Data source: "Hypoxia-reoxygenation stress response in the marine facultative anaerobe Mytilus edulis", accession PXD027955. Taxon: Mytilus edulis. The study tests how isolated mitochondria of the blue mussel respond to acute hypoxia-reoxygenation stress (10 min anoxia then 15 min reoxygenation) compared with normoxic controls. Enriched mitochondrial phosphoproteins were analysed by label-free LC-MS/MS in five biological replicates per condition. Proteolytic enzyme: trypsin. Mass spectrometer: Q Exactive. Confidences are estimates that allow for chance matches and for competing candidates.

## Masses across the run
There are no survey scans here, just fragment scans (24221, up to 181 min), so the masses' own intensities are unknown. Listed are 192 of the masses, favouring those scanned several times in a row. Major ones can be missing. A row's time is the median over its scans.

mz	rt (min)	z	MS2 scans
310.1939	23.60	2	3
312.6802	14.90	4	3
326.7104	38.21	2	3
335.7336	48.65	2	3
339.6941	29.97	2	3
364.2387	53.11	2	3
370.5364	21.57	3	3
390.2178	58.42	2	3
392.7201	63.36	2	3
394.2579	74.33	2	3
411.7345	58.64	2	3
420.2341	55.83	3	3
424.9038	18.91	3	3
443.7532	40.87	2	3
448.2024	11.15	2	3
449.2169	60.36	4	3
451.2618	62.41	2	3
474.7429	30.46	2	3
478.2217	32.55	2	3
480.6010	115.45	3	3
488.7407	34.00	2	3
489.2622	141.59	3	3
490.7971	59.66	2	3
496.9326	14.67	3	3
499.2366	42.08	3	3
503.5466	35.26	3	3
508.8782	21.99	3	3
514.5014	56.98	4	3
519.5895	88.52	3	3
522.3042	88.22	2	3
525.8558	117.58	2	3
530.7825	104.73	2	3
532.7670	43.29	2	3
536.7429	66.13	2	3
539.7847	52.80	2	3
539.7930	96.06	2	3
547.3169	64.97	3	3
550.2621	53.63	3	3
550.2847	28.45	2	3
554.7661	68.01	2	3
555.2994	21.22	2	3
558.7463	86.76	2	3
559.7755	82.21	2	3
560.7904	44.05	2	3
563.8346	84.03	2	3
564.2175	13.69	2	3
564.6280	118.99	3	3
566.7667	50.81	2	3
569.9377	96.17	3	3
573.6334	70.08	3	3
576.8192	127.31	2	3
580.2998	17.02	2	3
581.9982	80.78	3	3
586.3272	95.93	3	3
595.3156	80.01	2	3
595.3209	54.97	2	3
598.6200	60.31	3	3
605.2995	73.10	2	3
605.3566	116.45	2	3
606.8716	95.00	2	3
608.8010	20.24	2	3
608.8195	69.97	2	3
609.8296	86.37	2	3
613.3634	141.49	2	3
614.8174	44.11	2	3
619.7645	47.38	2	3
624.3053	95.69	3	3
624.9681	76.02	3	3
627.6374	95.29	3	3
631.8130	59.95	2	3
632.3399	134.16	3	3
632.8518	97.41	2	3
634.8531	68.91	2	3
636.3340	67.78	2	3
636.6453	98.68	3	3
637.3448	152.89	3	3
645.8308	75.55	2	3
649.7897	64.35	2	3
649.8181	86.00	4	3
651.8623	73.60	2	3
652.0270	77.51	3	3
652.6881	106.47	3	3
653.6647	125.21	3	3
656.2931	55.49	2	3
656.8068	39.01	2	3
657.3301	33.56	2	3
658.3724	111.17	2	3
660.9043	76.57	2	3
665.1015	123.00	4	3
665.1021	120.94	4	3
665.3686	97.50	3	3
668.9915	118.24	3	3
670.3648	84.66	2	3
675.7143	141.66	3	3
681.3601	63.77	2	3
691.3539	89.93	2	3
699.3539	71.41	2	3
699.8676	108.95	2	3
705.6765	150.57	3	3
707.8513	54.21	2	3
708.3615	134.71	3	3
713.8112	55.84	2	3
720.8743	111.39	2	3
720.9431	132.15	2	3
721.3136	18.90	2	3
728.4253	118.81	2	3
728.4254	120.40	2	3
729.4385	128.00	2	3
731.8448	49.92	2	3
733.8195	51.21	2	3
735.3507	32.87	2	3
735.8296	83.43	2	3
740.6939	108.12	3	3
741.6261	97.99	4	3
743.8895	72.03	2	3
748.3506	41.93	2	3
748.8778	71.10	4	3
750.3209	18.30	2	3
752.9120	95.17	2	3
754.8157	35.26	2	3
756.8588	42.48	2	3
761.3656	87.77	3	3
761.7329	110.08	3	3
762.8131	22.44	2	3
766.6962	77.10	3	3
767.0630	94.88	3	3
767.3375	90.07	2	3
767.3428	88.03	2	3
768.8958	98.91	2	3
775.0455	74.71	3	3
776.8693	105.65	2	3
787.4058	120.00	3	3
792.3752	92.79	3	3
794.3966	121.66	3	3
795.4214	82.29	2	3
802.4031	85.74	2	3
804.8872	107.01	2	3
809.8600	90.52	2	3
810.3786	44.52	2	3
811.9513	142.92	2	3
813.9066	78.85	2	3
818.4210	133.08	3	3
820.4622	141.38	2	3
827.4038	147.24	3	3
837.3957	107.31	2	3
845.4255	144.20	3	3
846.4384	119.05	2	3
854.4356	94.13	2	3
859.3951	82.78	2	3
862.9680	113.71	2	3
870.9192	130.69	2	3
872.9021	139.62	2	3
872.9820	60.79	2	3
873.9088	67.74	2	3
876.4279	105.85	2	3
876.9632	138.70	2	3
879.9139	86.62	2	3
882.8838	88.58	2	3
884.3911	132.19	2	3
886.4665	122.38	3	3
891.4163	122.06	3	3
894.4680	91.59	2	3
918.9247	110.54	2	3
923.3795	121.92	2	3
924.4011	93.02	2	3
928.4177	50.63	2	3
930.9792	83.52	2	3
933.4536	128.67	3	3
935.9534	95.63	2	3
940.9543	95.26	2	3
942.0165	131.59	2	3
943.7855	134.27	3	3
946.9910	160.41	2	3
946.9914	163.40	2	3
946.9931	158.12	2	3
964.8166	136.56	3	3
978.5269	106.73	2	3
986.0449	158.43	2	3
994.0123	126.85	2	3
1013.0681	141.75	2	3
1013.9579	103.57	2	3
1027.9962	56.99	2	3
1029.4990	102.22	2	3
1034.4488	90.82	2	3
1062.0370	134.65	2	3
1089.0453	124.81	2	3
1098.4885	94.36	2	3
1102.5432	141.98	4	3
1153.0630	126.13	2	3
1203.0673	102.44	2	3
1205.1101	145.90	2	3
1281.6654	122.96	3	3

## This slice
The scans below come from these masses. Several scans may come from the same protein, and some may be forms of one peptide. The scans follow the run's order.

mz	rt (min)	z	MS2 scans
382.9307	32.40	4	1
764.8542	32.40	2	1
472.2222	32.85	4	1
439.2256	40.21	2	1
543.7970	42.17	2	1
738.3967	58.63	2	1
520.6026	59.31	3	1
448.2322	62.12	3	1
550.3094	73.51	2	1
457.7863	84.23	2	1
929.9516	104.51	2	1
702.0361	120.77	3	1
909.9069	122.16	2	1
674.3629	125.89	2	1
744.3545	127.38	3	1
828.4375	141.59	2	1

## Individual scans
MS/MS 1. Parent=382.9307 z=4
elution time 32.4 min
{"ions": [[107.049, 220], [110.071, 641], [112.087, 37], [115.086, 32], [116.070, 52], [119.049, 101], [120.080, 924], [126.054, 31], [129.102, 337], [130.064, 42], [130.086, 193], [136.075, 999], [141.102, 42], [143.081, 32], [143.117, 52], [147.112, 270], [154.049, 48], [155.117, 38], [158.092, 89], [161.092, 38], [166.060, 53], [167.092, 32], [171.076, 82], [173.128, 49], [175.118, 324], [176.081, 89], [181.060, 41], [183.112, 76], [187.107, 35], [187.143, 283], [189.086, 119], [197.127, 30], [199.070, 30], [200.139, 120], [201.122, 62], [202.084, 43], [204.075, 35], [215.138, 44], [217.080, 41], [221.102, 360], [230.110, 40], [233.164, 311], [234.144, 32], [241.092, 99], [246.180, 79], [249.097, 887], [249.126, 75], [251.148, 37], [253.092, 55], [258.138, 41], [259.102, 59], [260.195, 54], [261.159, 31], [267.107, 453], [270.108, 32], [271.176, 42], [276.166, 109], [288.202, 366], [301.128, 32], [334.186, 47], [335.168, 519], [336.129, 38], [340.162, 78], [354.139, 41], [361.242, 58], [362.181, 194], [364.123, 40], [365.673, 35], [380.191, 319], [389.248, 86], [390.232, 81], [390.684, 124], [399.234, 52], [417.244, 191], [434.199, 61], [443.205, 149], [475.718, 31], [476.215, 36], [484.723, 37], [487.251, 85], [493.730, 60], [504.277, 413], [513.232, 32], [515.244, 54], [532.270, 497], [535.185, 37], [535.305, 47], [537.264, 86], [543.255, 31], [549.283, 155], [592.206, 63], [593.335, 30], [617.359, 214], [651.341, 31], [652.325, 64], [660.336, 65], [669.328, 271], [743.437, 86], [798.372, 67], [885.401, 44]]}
Putative peptide: EHIYTSEHDELR [confident, 99%]
Fragment annotation: 175.118 = y(1), 288.202 = y(2), 417.244 = y(3), 532.270 = y(4), 669.328 = y(5), 335.168 = y(5)^2, 798.372 = y(6), 885.401 = y(7), 443.205 = y(7)^2, 493.730 = y(8)^2, 267.107 = b(2), 380.191 = b(3), 543.255 = b(4), 158.092 = y(1)-17, 271.176 = y(2)-17, 399.234 = y(3)-18, 515.244 = y(4)-17, 390.684 = y(6)-18^2, 434.199 = y(7)-18^2, 484.723 = y(8)-18^2, 249.097 = b(2)-18, 362.181 = b(3)-18, 161.092 = internal TS-28, 171.076 = internal TS-18, 189.086 = internal TS, 199.070 = internal SE-18, 217.080 = internal SE, 251.148 = internal HI, 253.092 = internal HD, 336.129 = internal SEH-18, 354.139 = internal SEH, 110.071 = immonium H, 112.087 = immonium R-17, 136.075 = immonium Y

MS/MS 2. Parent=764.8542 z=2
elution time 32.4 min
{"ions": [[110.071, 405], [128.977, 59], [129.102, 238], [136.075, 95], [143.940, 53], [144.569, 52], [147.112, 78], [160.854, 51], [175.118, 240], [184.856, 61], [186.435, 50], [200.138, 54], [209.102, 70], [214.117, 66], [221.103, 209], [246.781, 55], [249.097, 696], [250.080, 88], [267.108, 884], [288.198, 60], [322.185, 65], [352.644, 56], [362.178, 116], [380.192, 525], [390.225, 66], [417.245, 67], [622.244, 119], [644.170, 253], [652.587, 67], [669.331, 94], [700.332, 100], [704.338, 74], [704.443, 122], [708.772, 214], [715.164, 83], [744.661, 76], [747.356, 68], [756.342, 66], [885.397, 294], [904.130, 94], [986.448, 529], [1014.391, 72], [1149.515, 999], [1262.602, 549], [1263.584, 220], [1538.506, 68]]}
Same neutral mass as scan 1, in a different charge state and at about the same time. The peaks in common include scan 1's b(2), b(3), y(1), y(2), y(3), y(5) and y(7).
Putative peptide: EHIYTSEHDELR [confident, 99%]
Fragment annotation: 175.118 = y(1), 288.198 = y(2), 417.245 = y(3), 669.331 = y(5), 885.397 = y(7), 986.448 = y(8), 1149.515 = y(9), 1262.602 = y(10), 700.332 = y(11)^2, 267.108 = b(2), 380.192 = b(3), 249.097 = b(2)-18, 362.178 = b(3)-18, 756.342 = prec-17^2, 110.071 = immonium H, 136.075 = immonium Y

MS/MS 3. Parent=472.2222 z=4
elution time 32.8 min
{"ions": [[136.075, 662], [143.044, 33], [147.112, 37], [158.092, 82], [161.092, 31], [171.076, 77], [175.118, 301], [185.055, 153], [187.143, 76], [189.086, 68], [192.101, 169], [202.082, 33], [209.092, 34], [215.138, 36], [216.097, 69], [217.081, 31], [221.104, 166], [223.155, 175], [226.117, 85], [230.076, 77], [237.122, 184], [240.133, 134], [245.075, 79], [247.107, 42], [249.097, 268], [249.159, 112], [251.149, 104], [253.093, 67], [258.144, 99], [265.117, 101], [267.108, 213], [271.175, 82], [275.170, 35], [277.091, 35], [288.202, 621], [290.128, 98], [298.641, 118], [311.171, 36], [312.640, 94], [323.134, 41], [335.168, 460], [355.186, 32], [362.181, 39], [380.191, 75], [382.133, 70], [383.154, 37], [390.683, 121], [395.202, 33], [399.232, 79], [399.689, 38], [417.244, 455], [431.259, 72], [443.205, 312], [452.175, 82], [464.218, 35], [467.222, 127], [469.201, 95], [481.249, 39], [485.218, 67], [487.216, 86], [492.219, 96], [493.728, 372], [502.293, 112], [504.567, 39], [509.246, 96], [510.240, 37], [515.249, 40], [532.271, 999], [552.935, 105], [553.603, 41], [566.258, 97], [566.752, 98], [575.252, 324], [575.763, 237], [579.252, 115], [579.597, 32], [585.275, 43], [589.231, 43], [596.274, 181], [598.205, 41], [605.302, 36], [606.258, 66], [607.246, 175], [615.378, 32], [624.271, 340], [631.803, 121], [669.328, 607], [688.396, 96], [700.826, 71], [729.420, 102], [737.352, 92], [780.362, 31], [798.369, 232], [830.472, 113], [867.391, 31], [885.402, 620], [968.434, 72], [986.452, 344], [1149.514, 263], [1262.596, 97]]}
Compared with scan 2, the neutral mass is about 357.17 Da heavier. The peaks in common include that scan's y(1), y(2), y(3), y(5), y(7), y(8), y(9) and y(10). Moved by the same mass: that scan's b(2) to 624.271 (b(5) here), b(3) to 737.352 (b(6) here).
Putative peptide: DNKEHIYTSEHDELR [confident, 99%]
Fragment annotation: 175.118 = y(1), 288.202 = y(2), 417.244 = y(3), 532.271 = y(4), 669.328 = y(5), 335.168 = y(5)^2, 798.369 = y(6), 399.689 = y(6)^2, 885.402 = y(7), 443.205 = y(7)^2, 986.452 = y(8), 493.728 = y(8)^2, 1149.514 = y(9), 1262.596 = y(10), 631.803 = y(10)^2, 467.222 = y(11)^3, 510.240 = y(12)^3, 552.935 = y(13)^3, 230.076 = b(2), 487.216 = b(4), 624.271 = b(5), 312.640 = b(5)^2, 737.352 = b(6), 158.092 = y(1)-17, 271.175 = y(2)-17, 399.232 = y(3)-18, 515.249 = y(4)-17, 780.362 = y(6)-18, 390.683 = y(6)-18^2, 867.391 = y(7)-18, 968.434 = y(8)-18, 485.218 = y(8)-17^2, 566.258 = y(9)-18^2, 566.752 = y(9)-17^2, 171.076 = b(3)-17^2, 469.201 = b(4)-18, 606.258 = b(5)-18, 607.246 = b(5)-17, 202.082 = a(2), 596.274 = a(5), 161.092 = internal TS-28, 189.086 = internal TS, 217.081 = internal SE, 223.155 = internal HI-28, 237.122 = internal YT-28, 240.133 = internal KE-18, 245.075 = internal DE, 247.107 = internal YT-18, 249.097 = internal EH-18, 251.149 = internal HI, 253.093 = internal HD, 258.144 = internal KE, 265.117 = internal YT, 267.108 = internal EH, 362.181 = internal EHI-18, 380.191 = internal EHI, 382.133 = internal EHD, 395.202 = internal KEH, 509.246 = internal NKEH, 136.075 = immonium Y

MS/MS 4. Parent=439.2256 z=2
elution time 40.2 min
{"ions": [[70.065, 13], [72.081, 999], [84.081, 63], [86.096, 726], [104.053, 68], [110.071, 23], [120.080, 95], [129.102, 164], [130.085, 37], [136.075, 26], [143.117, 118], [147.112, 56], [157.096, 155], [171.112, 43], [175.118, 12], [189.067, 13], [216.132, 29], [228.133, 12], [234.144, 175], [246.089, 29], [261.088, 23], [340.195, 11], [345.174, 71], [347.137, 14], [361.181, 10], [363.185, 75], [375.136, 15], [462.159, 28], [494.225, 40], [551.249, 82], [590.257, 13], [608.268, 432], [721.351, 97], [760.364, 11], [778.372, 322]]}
Putative peptide: VGLGGMESK [confident, 99%]
Fragment annotation: 147.112 = y(1), 234.144 = y(2), 363.185 = y(3), 494.225 = y(4), 551.249 = y(5), 608.268 = y(6), 721.351 = y(7), 361.181 = y(7)^2, 778.372 = y(8), 157.096 = b(2), 130.085 = y(1)-17, 216.132 = y(2)-18, 345.174 = y(3)-18, 590.257 = y(6)-18, 760.364 = y(8)-18, 129.102 = a(2), 143.117 = internal GL-28, 171.112 = internal GL, 189.067 = internal GM, 228.133 = internal GLG, 246.089 = internal GGM, 261.088 = internal ME, 72.081 = immonium V, 84.081 = immonium K-17, 86.096 = immonium L/I, 104.053 = immonium M

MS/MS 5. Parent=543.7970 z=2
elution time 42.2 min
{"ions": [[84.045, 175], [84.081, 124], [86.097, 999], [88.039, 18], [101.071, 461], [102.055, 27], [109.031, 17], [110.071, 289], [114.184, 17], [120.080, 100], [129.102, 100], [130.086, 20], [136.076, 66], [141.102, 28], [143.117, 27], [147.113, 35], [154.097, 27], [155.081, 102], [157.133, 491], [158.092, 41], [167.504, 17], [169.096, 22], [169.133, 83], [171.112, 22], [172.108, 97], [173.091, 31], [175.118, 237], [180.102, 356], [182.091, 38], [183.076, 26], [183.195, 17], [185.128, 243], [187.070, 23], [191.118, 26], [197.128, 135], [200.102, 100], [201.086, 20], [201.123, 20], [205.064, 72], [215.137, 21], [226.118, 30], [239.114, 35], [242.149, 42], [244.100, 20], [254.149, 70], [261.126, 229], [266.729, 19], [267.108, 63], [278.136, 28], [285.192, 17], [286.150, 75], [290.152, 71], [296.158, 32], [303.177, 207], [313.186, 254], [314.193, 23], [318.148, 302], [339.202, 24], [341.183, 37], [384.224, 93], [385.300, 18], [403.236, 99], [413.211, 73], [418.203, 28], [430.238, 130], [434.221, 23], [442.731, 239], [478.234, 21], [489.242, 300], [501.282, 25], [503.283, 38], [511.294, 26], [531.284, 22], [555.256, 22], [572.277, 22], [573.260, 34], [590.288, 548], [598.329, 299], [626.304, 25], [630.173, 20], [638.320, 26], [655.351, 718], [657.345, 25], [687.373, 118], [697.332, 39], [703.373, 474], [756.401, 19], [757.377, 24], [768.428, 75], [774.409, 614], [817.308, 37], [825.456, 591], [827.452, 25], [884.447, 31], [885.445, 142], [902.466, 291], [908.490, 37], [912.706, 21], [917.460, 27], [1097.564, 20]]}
Putative peptide: ALQALTGEQR [confident, 99%]
Fragment annotation: 175.118 = y(1), 303.177 = y(2), 489.242 = y(4), 590.288 = y(5), 703.373 = y(6), 774.409 = y(7), 902.466 = y(8), 185.128 = b(2), 313.186 = b(3), 384.224 = b(4), 158.092 = y(1)-17, 286.150 = y(2)-17, 572.277 = y(5)-18, 573.260 = y(5)-17, 756.401 = y(7)-18, 757.377 = y(7)-17, 885.445 = y(8)-17, 442.731 = y(8)-18^2, 296.158 = b(3)-17, 157.133 = a(2), 285.192 = a(3), 172.108 = internal QA-28, 187.070 = internal GE, 197.128 = internal LT-18, 200.102 = internal QA, 215.137 = internal LT, 242.149 = internal LQ, 84.045 = immonium E-18, 86.097 = immonium L/I, 101.071 = immonium Q, 102.055 = immonium E

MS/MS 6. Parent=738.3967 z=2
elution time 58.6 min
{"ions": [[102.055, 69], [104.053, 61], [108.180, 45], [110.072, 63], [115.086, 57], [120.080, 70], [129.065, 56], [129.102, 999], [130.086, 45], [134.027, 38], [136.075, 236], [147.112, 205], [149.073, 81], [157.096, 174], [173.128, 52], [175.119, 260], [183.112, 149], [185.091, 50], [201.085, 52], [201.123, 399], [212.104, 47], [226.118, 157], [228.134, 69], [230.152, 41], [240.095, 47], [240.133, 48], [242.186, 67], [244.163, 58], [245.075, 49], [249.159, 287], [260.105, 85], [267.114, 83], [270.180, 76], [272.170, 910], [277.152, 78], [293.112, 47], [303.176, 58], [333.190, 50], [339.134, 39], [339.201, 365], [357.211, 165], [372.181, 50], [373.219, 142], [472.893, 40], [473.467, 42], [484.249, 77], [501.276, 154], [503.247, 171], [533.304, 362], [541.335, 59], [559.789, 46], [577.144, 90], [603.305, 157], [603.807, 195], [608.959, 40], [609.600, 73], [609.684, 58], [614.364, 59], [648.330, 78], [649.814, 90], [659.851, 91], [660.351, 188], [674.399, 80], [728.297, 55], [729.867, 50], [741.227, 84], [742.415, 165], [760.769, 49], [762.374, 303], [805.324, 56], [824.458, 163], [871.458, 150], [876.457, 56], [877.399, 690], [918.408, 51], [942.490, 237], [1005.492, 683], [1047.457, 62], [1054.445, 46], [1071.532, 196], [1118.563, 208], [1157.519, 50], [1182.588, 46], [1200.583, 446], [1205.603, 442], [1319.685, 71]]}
Putative peptide: GVISLKDNDSLSAR as its M+1 isotope [confident, 99%]
Fragment annotation: 175.119 = y(1), 333.190 = y(3), 533.304 = y(5), 648.330 = y(6), 762.374 = y(7), 877.399 = y(8), 1005.492 = y(9), 503.247 = y(9)^2, 1118.563 = y(10), 559.789 = y(10)^2, 1205.603 = y(11), 603.305 = y(11)^2, 659.851 = y(12)^2, 157.096 = b(2), 270.180 = b(3), 357.211 = b(4), 942.490 = b(9), 339.201 = b(4)-18, 129.102 = a(2), 242.186 = a(3), 173.128 = internal IS-28, 183.112 = internal IS-18, 201.123 = internal IS, 603.807 = y(11)^2 13C, 660.351 = y(12)^2 13C

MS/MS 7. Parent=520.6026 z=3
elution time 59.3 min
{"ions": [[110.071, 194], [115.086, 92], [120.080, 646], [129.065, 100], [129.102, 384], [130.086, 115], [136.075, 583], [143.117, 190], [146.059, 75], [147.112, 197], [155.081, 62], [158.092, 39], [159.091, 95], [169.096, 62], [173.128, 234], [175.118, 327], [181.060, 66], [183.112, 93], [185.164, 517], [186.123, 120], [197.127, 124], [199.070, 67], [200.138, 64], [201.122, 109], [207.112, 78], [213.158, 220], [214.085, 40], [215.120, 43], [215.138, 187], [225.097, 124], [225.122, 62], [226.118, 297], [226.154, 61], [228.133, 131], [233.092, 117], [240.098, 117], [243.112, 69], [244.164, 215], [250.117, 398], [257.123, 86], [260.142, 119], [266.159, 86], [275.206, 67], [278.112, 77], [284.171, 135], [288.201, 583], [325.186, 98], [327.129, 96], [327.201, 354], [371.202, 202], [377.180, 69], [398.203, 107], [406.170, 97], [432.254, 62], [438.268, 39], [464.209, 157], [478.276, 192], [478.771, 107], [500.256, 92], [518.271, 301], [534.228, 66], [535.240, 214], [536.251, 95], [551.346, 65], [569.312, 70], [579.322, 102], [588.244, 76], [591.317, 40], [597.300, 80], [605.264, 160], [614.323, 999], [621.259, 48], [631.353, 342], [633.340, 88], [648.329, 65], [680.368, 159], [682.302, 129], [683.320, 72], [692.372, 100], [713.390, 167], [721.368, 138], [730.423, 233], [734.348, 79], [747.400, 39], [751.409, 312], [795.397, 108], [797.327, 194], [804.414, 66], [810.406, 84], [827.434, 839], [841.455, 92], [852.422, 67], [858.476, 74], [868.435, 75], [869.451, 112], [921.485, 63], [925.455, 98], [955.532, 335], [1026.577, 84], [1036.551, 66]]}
Putative peptide: NYQQAPQVLFSHK [confident, 99%]
Fragment annotation: 147.112 = y(1), 284.171 = y(2), 371.202 = y(3), 518.271 = y(4), 631.353 = y(5), 730.423 = y(6), 858.476 = y(7), 955.532 = y(8), 1026.577 = y(9), 278.112 = b(2), 406.170 = b(3), 534.228 = b(4), 605.264 = b(5), 129.102 = y(1)-18, 130.086 = y(1)-17, 266.159 = y(2)-18, 500.256 = y(4)-18, 614.323 = y(5)-17, 713.390 = y(6)-17, 841.455 = y(7)-17, 588.244 = b(5)-17, 250.117 = a(2), 325.186 = internal PQV, 438.268 = internal PQVL, 110.071 = immonium H, 120.080 = immonium F, 136.075 = immonium Y

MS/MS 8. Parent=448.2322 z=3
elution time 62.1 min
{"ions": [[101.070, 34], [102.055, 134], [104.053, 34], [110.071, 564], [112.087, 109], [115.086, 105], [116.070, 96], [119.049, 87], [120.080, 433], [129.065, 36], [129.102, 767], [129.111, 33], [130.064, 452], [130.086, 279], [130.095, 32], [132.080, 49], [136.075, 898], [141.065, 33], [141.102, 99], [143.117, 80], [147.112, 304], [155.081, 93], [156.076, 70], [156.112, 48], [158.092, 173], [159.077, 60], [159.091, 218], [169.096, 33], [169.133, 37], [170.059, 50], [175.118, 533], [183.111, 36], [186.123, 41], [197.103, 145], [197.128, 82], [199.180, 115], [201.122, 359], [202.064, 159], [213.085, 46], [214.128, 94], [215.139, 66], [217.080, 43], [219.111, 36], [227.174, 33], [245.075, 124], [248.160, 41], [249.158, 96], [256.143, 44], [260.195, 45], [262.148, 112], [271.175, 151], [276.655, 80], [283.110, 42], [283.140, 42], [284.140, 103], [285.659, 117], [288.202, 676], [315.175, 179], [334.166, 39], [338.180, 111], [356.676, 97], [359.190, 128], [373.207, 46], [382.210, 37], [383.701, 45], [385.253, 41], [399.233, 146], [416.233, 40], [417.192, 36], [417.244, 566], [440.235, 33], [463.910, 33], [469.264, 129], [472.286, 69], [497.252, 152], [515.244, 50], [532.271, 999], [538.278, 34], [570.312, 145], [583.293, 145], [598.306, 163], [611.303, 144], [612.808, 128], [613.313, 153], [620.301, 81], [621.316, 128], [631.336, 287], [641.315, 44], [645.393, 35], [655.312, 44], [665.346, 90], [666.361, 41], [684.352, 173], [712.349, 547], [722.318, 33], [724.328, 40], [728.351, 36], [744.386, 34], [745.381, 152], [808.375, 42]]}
Putative peptide: TGRPWNVDELR [confident, 99%]
Fragment annotation: 175.118 = y(1), 288.202 = y(2), 417.244 = y(3), 532.271 = y(4), 631.336 = y(5), 745.381 = y(6), 621.316 = y(10)^2, 159.077 = b(2), 315.175 = b(3), 158.092 = b(3)^2, 598.306 = b(5), 712.349 = b(6), 356.676 = b(6)^2, 271.175 = y(2)-17, 399.233 = y(3)-18, 515.244 = y(4)-17, 728.351 = y(6)-17, 612.808 = y(10)-17^2, 141.065 = b(2)-18, 570.312 = a(5), 684.352 = a(6), 440.235 = internal RPW, 497.252 = internal PWNV, 102.055 = immonium E, 112.087 = immonium R-17, 129.111 = immonium R, 159.091 = immonium W, 613.313 = y(10)-17^2 13C

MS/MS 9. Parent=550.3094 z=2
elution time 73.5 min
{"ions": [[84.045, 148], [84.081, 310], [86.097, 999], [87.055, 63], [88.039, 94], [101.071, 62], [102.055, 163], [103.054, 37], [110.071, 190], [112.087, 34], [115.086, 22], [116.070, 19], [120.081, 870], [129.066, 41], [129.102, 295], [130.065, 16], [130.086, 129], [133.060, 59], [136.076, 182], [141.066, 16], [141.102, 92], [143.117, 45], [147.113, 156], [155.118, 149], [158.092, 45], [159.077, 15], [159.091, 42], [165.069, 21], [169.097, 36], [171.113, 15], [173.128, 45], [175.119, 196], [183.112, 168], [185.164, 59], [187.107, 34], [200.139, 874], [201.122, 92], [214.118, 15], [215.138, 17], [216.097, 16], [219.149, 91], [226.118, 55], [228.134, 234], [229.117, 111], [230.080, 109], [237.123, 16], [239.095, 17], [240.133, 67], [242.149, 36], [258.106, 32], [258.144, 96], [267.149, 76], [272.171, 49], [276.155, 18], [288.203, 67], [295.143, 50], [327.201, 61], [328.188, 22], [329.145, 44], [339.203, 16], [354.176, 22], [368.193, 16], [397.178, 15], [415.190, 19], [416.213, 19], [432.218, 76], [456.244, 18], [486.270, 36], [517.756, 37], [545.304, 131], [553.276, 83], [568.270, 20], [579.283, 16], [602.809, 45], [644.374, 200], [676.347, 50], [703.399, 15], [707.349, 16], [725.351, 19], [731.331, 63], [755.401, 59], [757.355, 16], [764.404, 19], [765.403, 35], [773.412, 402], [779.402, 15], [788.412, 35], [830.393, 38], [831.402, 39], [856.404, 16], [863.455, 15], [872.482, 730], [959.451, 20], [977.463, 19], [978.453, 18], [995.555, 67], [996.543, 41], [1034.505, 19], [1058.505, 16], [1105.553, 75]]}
Putative peptide: NIVEVIQER [confident, 99%]
Fragment annotation: 175.119 = y(1), 432.218 = y(3), 545.304 = y(4), 644.374 = y(5), 773.412 = y(6), 872.482 = y(7), 228.134 = b(2), 327.201 = b(3), 456.244 = b(4), 158.092 = y(1)-17, 415.190 = y(3)-17, 755.401 = y(6)-18, 87.055 = a(1), 200.139 = a(2), 201.122 = internal VE-28, 229.117 = internal VE, 242.149 = internal IQ, 258.106 = internal QE, 328.188 = internal VEV, 84.045 = immonium E-18, 86.097 = immonium L/I, 101.071 = immonium Q, 102.055 = immonium E, 112.087 = immonium R-17

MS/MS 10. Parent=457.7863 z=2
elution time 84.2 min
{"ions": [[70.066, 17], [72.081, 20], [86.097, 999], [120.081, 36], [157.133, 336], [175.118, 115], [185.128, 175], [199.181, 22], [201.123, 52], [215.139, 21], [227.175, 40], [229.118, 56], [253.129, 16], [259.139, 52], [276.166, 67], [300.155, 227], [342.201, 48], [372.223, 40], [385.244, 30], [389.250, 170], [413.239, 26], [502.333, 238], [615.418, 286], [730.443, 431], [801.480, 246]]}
Putative peptide: LADLLLTR [confident, 99%]
Fragment annotation: 175.118 = y(1), 276.166 = y(2), 389.250 = y(3), 502.333 = y(4), 615.418 = y(5), 730.443 = y(6), 801.480 = y(7), 185.128 = b(2), 300.155 = b(3), 413.239 = b(4), 259.139 = y(2)-17, 372.223 = y(3)-17, 157.133 = a(2), 385.244 = a(4), 199.181 = internal LL-28, 201.123 = internal DL-28, 215.139 = internal LT, 227.175 = internal LL, 229.118 = internal DL, 342.201 = internal DLL, 86.097 = immonium L/I

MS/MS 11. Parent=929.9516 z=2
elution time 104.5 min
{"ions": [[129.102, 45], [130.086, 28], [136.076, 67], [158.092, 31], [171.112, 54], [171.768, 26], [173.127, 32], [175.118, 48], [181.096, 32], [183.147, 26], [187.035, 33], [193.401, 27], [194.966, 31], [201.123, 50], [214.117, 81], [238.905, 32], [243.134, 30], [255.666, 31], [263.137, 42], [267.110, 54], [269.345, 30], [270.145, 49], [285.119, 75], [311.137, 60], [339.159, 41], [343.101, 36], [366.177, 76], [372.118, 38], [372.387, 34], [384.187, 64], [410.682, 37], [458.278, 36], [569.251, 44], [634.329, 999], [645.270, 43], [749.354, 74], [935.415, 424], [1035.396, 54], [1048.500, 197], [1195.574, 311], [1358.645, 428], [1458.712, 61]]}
Putative peptide: VNSTVYFIGEDPTFGGR [confident, 99%]
Fragment annotation: 175.118 = y(1), 634.329 = y(6), 749.354 = y(7), 935.415 = y(9), 1048.500 = y(10), 1195.574 = y(11), 214.117 = b(2), 158.092 = y(1)-17, 384.187 = b(4)-18, 171.112 = internal IG, 173.127 = internal TV-28, 201.123 = internal TV, 263.137 = internal VY, 311.137 = internal YF, 136.076 = immonium Y

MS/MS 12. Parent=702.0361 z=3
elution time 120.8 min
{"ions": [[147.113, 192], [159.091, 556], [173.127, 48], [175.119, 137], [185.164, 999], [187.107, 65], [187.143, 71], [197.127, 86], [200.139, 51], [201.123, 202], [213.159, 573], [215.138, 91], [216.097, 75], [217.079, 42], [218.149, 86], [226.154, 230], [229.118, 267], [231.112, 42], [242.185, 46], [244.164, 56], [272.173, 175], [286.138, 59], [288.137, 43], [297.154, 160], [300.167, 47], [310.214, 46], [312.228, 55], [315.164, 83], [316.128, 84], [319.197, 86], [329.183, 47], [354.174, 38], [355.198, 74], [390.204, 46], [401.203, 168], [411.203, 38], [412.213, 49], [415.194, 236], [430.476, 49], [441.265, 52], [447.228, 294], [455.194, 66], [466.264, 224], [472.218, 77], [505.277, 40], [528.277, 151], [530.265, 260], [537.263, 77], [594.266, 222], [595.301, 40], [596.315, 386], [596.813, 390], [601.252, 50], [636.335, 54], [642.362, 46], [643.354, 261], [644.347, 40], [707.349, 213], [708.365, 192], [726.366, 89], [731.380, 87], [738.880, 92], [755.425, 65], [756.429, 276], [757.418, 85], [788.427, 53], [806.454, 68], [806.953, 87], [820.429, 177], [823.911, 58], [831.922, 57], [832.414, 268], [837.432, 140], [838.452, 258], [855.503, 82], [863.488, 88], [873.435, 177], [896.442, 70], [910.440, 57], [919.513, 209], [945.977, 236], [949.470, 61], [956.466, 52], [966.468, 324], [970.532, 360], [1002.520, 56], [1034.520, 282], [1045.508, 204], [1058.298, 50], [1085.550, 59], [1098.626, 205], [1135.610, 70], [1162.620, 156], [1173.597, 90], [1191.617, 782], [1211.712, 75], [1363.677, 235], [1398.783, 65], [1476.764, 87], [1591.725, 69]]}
Putative peptide: VIVEWLGDPKEELEFTAK as its M+1 isotope [confident, 99%]
Fragment annotation: 147.113 = y(1), 218.149 = y(2), 319.197 = y(3), 466.264 = y(4), 595.301 = y(5), 837.432 = y(7), 966.468 = y(8), 1191.617 = y(10), 596.315 = y(10)^2, 1363.677 = y(12), 1476.764 = y(13), 738.880 = y(13)^2, 831.922 = y(14)^2, 896.442 = y(15)^2, 945.977 = y(16)^2, 1002.520 = y(17)^2, 213.159 = b(2), 312.228 = b(3), 441.265 = b(4), 200.139 = y(2)-18, 201.123 = y(2)-17, 1173.597 = y(10)-18, 185.164 = a(2), 286.138 = internal LGD, 355.198 = internal PKE, 390.204 = internal LEF, 415.194 = internal VEW, 472.218 = internal WLGD, 528.277 = internal IVEW, 726.366 = internal PKEELE, 159.091 = immonium W, 596.813 = y(10)^2 13C

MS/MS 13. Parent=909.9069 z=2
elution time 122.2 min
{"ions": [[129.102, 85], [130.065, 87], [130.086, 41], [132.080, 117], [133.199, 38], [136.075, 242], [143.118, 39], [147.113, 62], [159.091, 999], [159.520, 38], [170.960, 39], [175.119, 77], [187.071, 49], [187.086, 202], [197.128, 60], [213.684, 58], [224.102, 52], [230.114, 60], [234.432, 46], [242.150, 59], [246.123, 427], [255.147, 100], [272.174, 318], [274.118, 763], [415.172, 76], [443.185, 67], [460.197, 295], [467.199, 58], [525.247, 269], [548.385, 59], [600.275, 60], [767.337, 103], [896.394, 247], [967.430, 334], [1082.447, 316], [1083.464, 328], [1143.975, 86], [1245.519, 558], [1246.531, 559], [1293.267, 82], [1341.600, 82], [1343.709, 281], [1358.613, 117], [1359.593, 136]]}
Putative peptide: SWWLYDAENQC(cam)AFK as its M+1 isotope [confident, 99%]
Fragment annotation: 147.113 = y(1), 525.247 = y(4), 896.394 = y(7), 967.430 = y(8), 1082.447 = y(9), 1245.519 = y(10), 1358.613 = y(11), 274.118 = b(2), 460.197 = b(3), 129.102 = y(1)-18, 130.086 = y(1)-17, 246.123 = a(2), 187.071 = internal DA, 443.185 = internal AENQ, 136.075 = immonium Y, 159.091 = immonium W, 1246.531 = y(10) 13C

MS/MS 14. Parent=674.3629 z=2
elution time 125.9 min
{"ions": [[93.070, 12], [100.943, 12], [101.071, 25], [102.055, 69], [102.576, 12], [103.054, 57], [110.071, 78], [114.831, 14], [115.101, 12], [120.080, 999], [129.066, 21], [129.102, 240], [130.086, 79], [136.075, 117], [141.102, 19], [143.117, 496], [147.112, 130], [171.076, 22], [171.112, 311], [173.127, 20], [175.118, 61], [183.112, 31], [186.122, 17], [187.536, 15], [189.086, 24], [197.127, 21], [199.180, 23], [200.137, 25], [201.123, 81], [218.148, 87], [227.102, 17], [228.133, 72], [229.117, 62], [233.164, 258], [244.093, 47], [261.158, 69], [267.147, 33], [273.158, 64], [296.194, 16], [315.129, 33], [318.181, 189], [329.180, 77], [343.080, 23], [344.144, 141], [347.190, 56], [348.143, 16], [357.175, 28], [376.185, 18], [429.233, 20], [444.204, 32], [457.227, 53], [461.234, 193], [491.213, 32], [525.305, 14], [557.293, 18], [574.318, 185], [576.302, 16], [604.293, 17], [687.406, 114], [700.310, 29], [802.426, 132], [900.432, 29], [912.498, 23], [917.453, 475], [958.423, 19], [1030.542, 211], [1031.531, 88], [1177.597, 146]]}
Putative peptide: AVFLDDILNEAK [confident, 99%]
Fragment annotation: 147.112 = y(1), 218.148 = y(2), 347.190 = y(3), 461.234 = y(4), 574.318 = y(5), 687.406 = y(6), 802.426 = y(7), 917.453 = y(8), 1030.542 = y(9), 1177.597 = y(10), 171.112 = b(2), 318.181 = b(3), 129.102 = y(1)-18, 130.086 = y(1)-17, 200.137 = y(2)-18, 201.123 = y(2)-17, 329.180 = y(3)-18, 444.204 = y(4)-17, 557.293 = y(5)-17, 900.432 = y(8)-17, 143.117 = a(2), 228.133 = internal LN, 229.117 = internal LD, 233.164 = internal FL-28, 244.093 = internal NE, 261.158 = internal FL, 315.129 = internal NEA, 344.144 = internal LDD, 357.175 = internal LNE, 376.185 = internal FLD, 457.227 = internal LDDI, 491.213 = internal FLDD, 102.055 = immonium E, 120.080 = immonium F

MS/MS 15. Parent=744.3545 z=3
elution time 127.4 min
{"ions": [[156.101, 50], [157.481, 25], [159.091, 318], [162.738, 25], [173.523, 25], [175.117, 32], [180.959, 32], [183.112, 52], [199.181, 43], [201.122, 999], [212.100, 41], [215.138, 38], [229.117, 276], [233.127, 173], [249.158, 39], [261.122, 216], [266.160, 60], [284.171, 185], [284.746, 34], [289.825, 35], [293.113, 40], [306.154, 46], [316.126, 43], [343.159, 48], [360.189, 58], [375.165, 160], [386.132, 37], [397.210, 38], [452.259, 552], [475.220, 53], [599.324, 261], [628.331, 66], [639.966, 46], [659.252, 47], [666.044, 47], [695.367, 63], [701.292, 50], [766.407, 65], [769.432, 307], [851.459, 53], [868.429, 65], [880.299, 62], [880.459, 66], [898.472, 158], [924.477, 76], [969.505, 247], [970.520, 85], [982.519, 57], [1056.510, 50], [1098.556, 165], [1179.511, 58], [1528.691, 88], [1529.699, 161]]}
Putative peptide: DINPYVDEWEAEGIFPAHK as its M+1 isotope [confident, 99%]
Fragment annotation: 284.171 = y(2), 452.259 = y(4), 599.324 = y(5), 769.432 = y(7), 898.472 = y(8), 969.505 = y(9), 1098.556 = y(10), 1528.691 = y(13), 229.117 = b(2), 343.159 = b(3), 266.160 = y(2)-18, 880.459 = y(8)-18, 201.122 = a(2), 212.100 = internal NP, 233.127 = internal PY-28, 261.122 = internal PY, 306.154 = internal PAH, 316.126 = internal EW, 360.189 = internal PYV, 375.165 = internal NPY, 159.091 = immonium W, 1529.699 = y(13) 13C

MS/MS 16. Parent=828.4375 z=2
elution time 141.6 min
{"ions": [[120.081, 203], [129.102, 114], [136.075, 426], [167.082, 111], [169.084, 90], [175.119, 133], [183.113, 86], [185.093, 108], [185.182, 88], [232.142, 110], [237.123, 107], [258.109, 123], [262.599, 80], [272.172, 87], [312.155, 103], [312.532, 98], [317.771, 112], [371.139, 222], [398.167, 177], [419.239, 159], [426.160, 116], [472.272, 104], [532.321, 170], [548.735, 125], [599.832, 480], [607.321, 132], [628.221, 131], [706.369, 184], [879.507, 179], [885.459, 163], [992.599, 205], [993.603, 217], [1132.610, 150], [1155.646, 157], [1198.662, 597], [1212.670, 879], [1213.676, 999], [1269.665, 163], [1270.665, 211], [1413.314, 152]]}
Putative peptide: GGDNVGYITFVLFPR as its M+1 isotope [confident, 98%]
Fragment annotation: 175.119 = y(1), 272.172 = y(2), 419.239 = y(3), 532.321 = y(4), 879.507 = y(7), 992.599 = y(8), 1155.646 = y(9), 1212.670 = y(10), 426.160 = b(5)-17, 120.081 = immonium F, 136.075 = immonium Y, 993.603 = y(8) 13C, 1213.676 = y(10) 13C

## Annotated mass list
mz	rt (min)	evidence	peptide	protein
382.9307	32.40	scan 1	EHIYTSEHDELR	AtuD (A0A8S3Q7W6)
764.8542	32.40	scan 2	EHIYTSEHDELR	AtuD (A0A8S3Q7W6)
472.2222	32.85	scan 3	DNKEHIYTSEHDELR	AtuD (A0A8S3Q7W6)
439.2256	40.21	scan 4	VGLGGMESK	Delta-1-pyrroline-5-carboxylate synthase (A0A8S3T1Z1)
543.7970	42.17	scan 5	ALQALTGEQR	Delta-1-pyrroline-5-carboxylate synthase (A0A8S3T1Z1)
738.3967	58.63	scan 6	GVISLKDNDSLSAR as its M+1 isotope	Delta-1-pyrroline-5-carboxylate synthase (A0A8S3T1Z1)
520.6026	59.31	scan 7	NYQQAPQVLFSHK	Arp2/3 complex 34 kDa subunit (A0A8S3RYD9)
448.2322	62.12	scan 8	TGRPWNVDELR	Large ribosomal subunit protein uL29m (A0A8S3U6K2)
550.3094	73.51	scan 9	NIVEVIQER	Large ribosomal subunit protein uL29m (A0A8S3U6K2)
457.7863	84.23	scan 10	LADLLLTR	Delta-1-pyrroline-5-carboxylate synthase (A0A8S3T1Z1)
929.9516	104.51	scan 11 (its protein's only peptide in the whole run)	VNSTVYFIGEDPTFGGR	Serine/threonine-protein kinase (A0A8S3VJV4) (rests on one peptide)
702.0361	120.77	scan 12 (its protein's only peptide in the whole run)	VIVEWLGDPKEELEFTAK as its M+1 isotope	Protein farnesyltransferase/geranylgeranyltransferase type-1 subunit alpha (A0A8S3UN23) (rests on one peptide)
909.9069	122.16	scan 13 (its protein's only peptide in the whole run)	SWWLYDAENQC(cam)AFK as its M+1 isotope	Large ribosomal subunit protein uL13m (A0A8S3PYX7) (rests on one peptide)
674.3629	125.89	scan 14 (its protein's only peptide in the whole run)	AVFLDDILNEAK	Probable arginine--tRNA ligase, mitochondrial (A0A8S3UL20) (rests on one peptide)
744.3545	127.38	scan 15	DINPYVDEWEAEGIFPAHK as its M+1 isotope	AtuD (A0A8S3Q7W6)
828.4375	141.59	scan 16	GGDNVGYITFVLFPR as its M+1 isotope	Arp2/3 complex 34 kDa subunit (A0A8S3RYD9)

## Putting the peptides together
- Scans 1, 2, 3 and 15: 3 peptides of AtuD (MEDL_7309, A0A8S3Q7W6). These scans cover residues 33-47 and 57-75 of its 423 residues.
- Scans 4, 5, 6 and 10: 4 peptides of Delta-1-pyrroline-5-carboxylate synthase (MEDL_37784, A0A8S3T1Z1). These scans cover residues 259-272, 323-331, 394-403 and 410-417 of its 705 residues.
- Scans 7 and 16: 2 peptides of Arp2/3 complex 34 kDa subunit (MEDL_25408, A0A8S3RYD9). These scans cover residues 191-203 and 216-230 of its 299 residues.
- Scans 8 and 9: 2 peptides of Large ribosomal subunit protein uL29m (MEDL_53668, A0A8S3U6K2). These scans cover residues 79-89 and 139-147 of its 265 residues.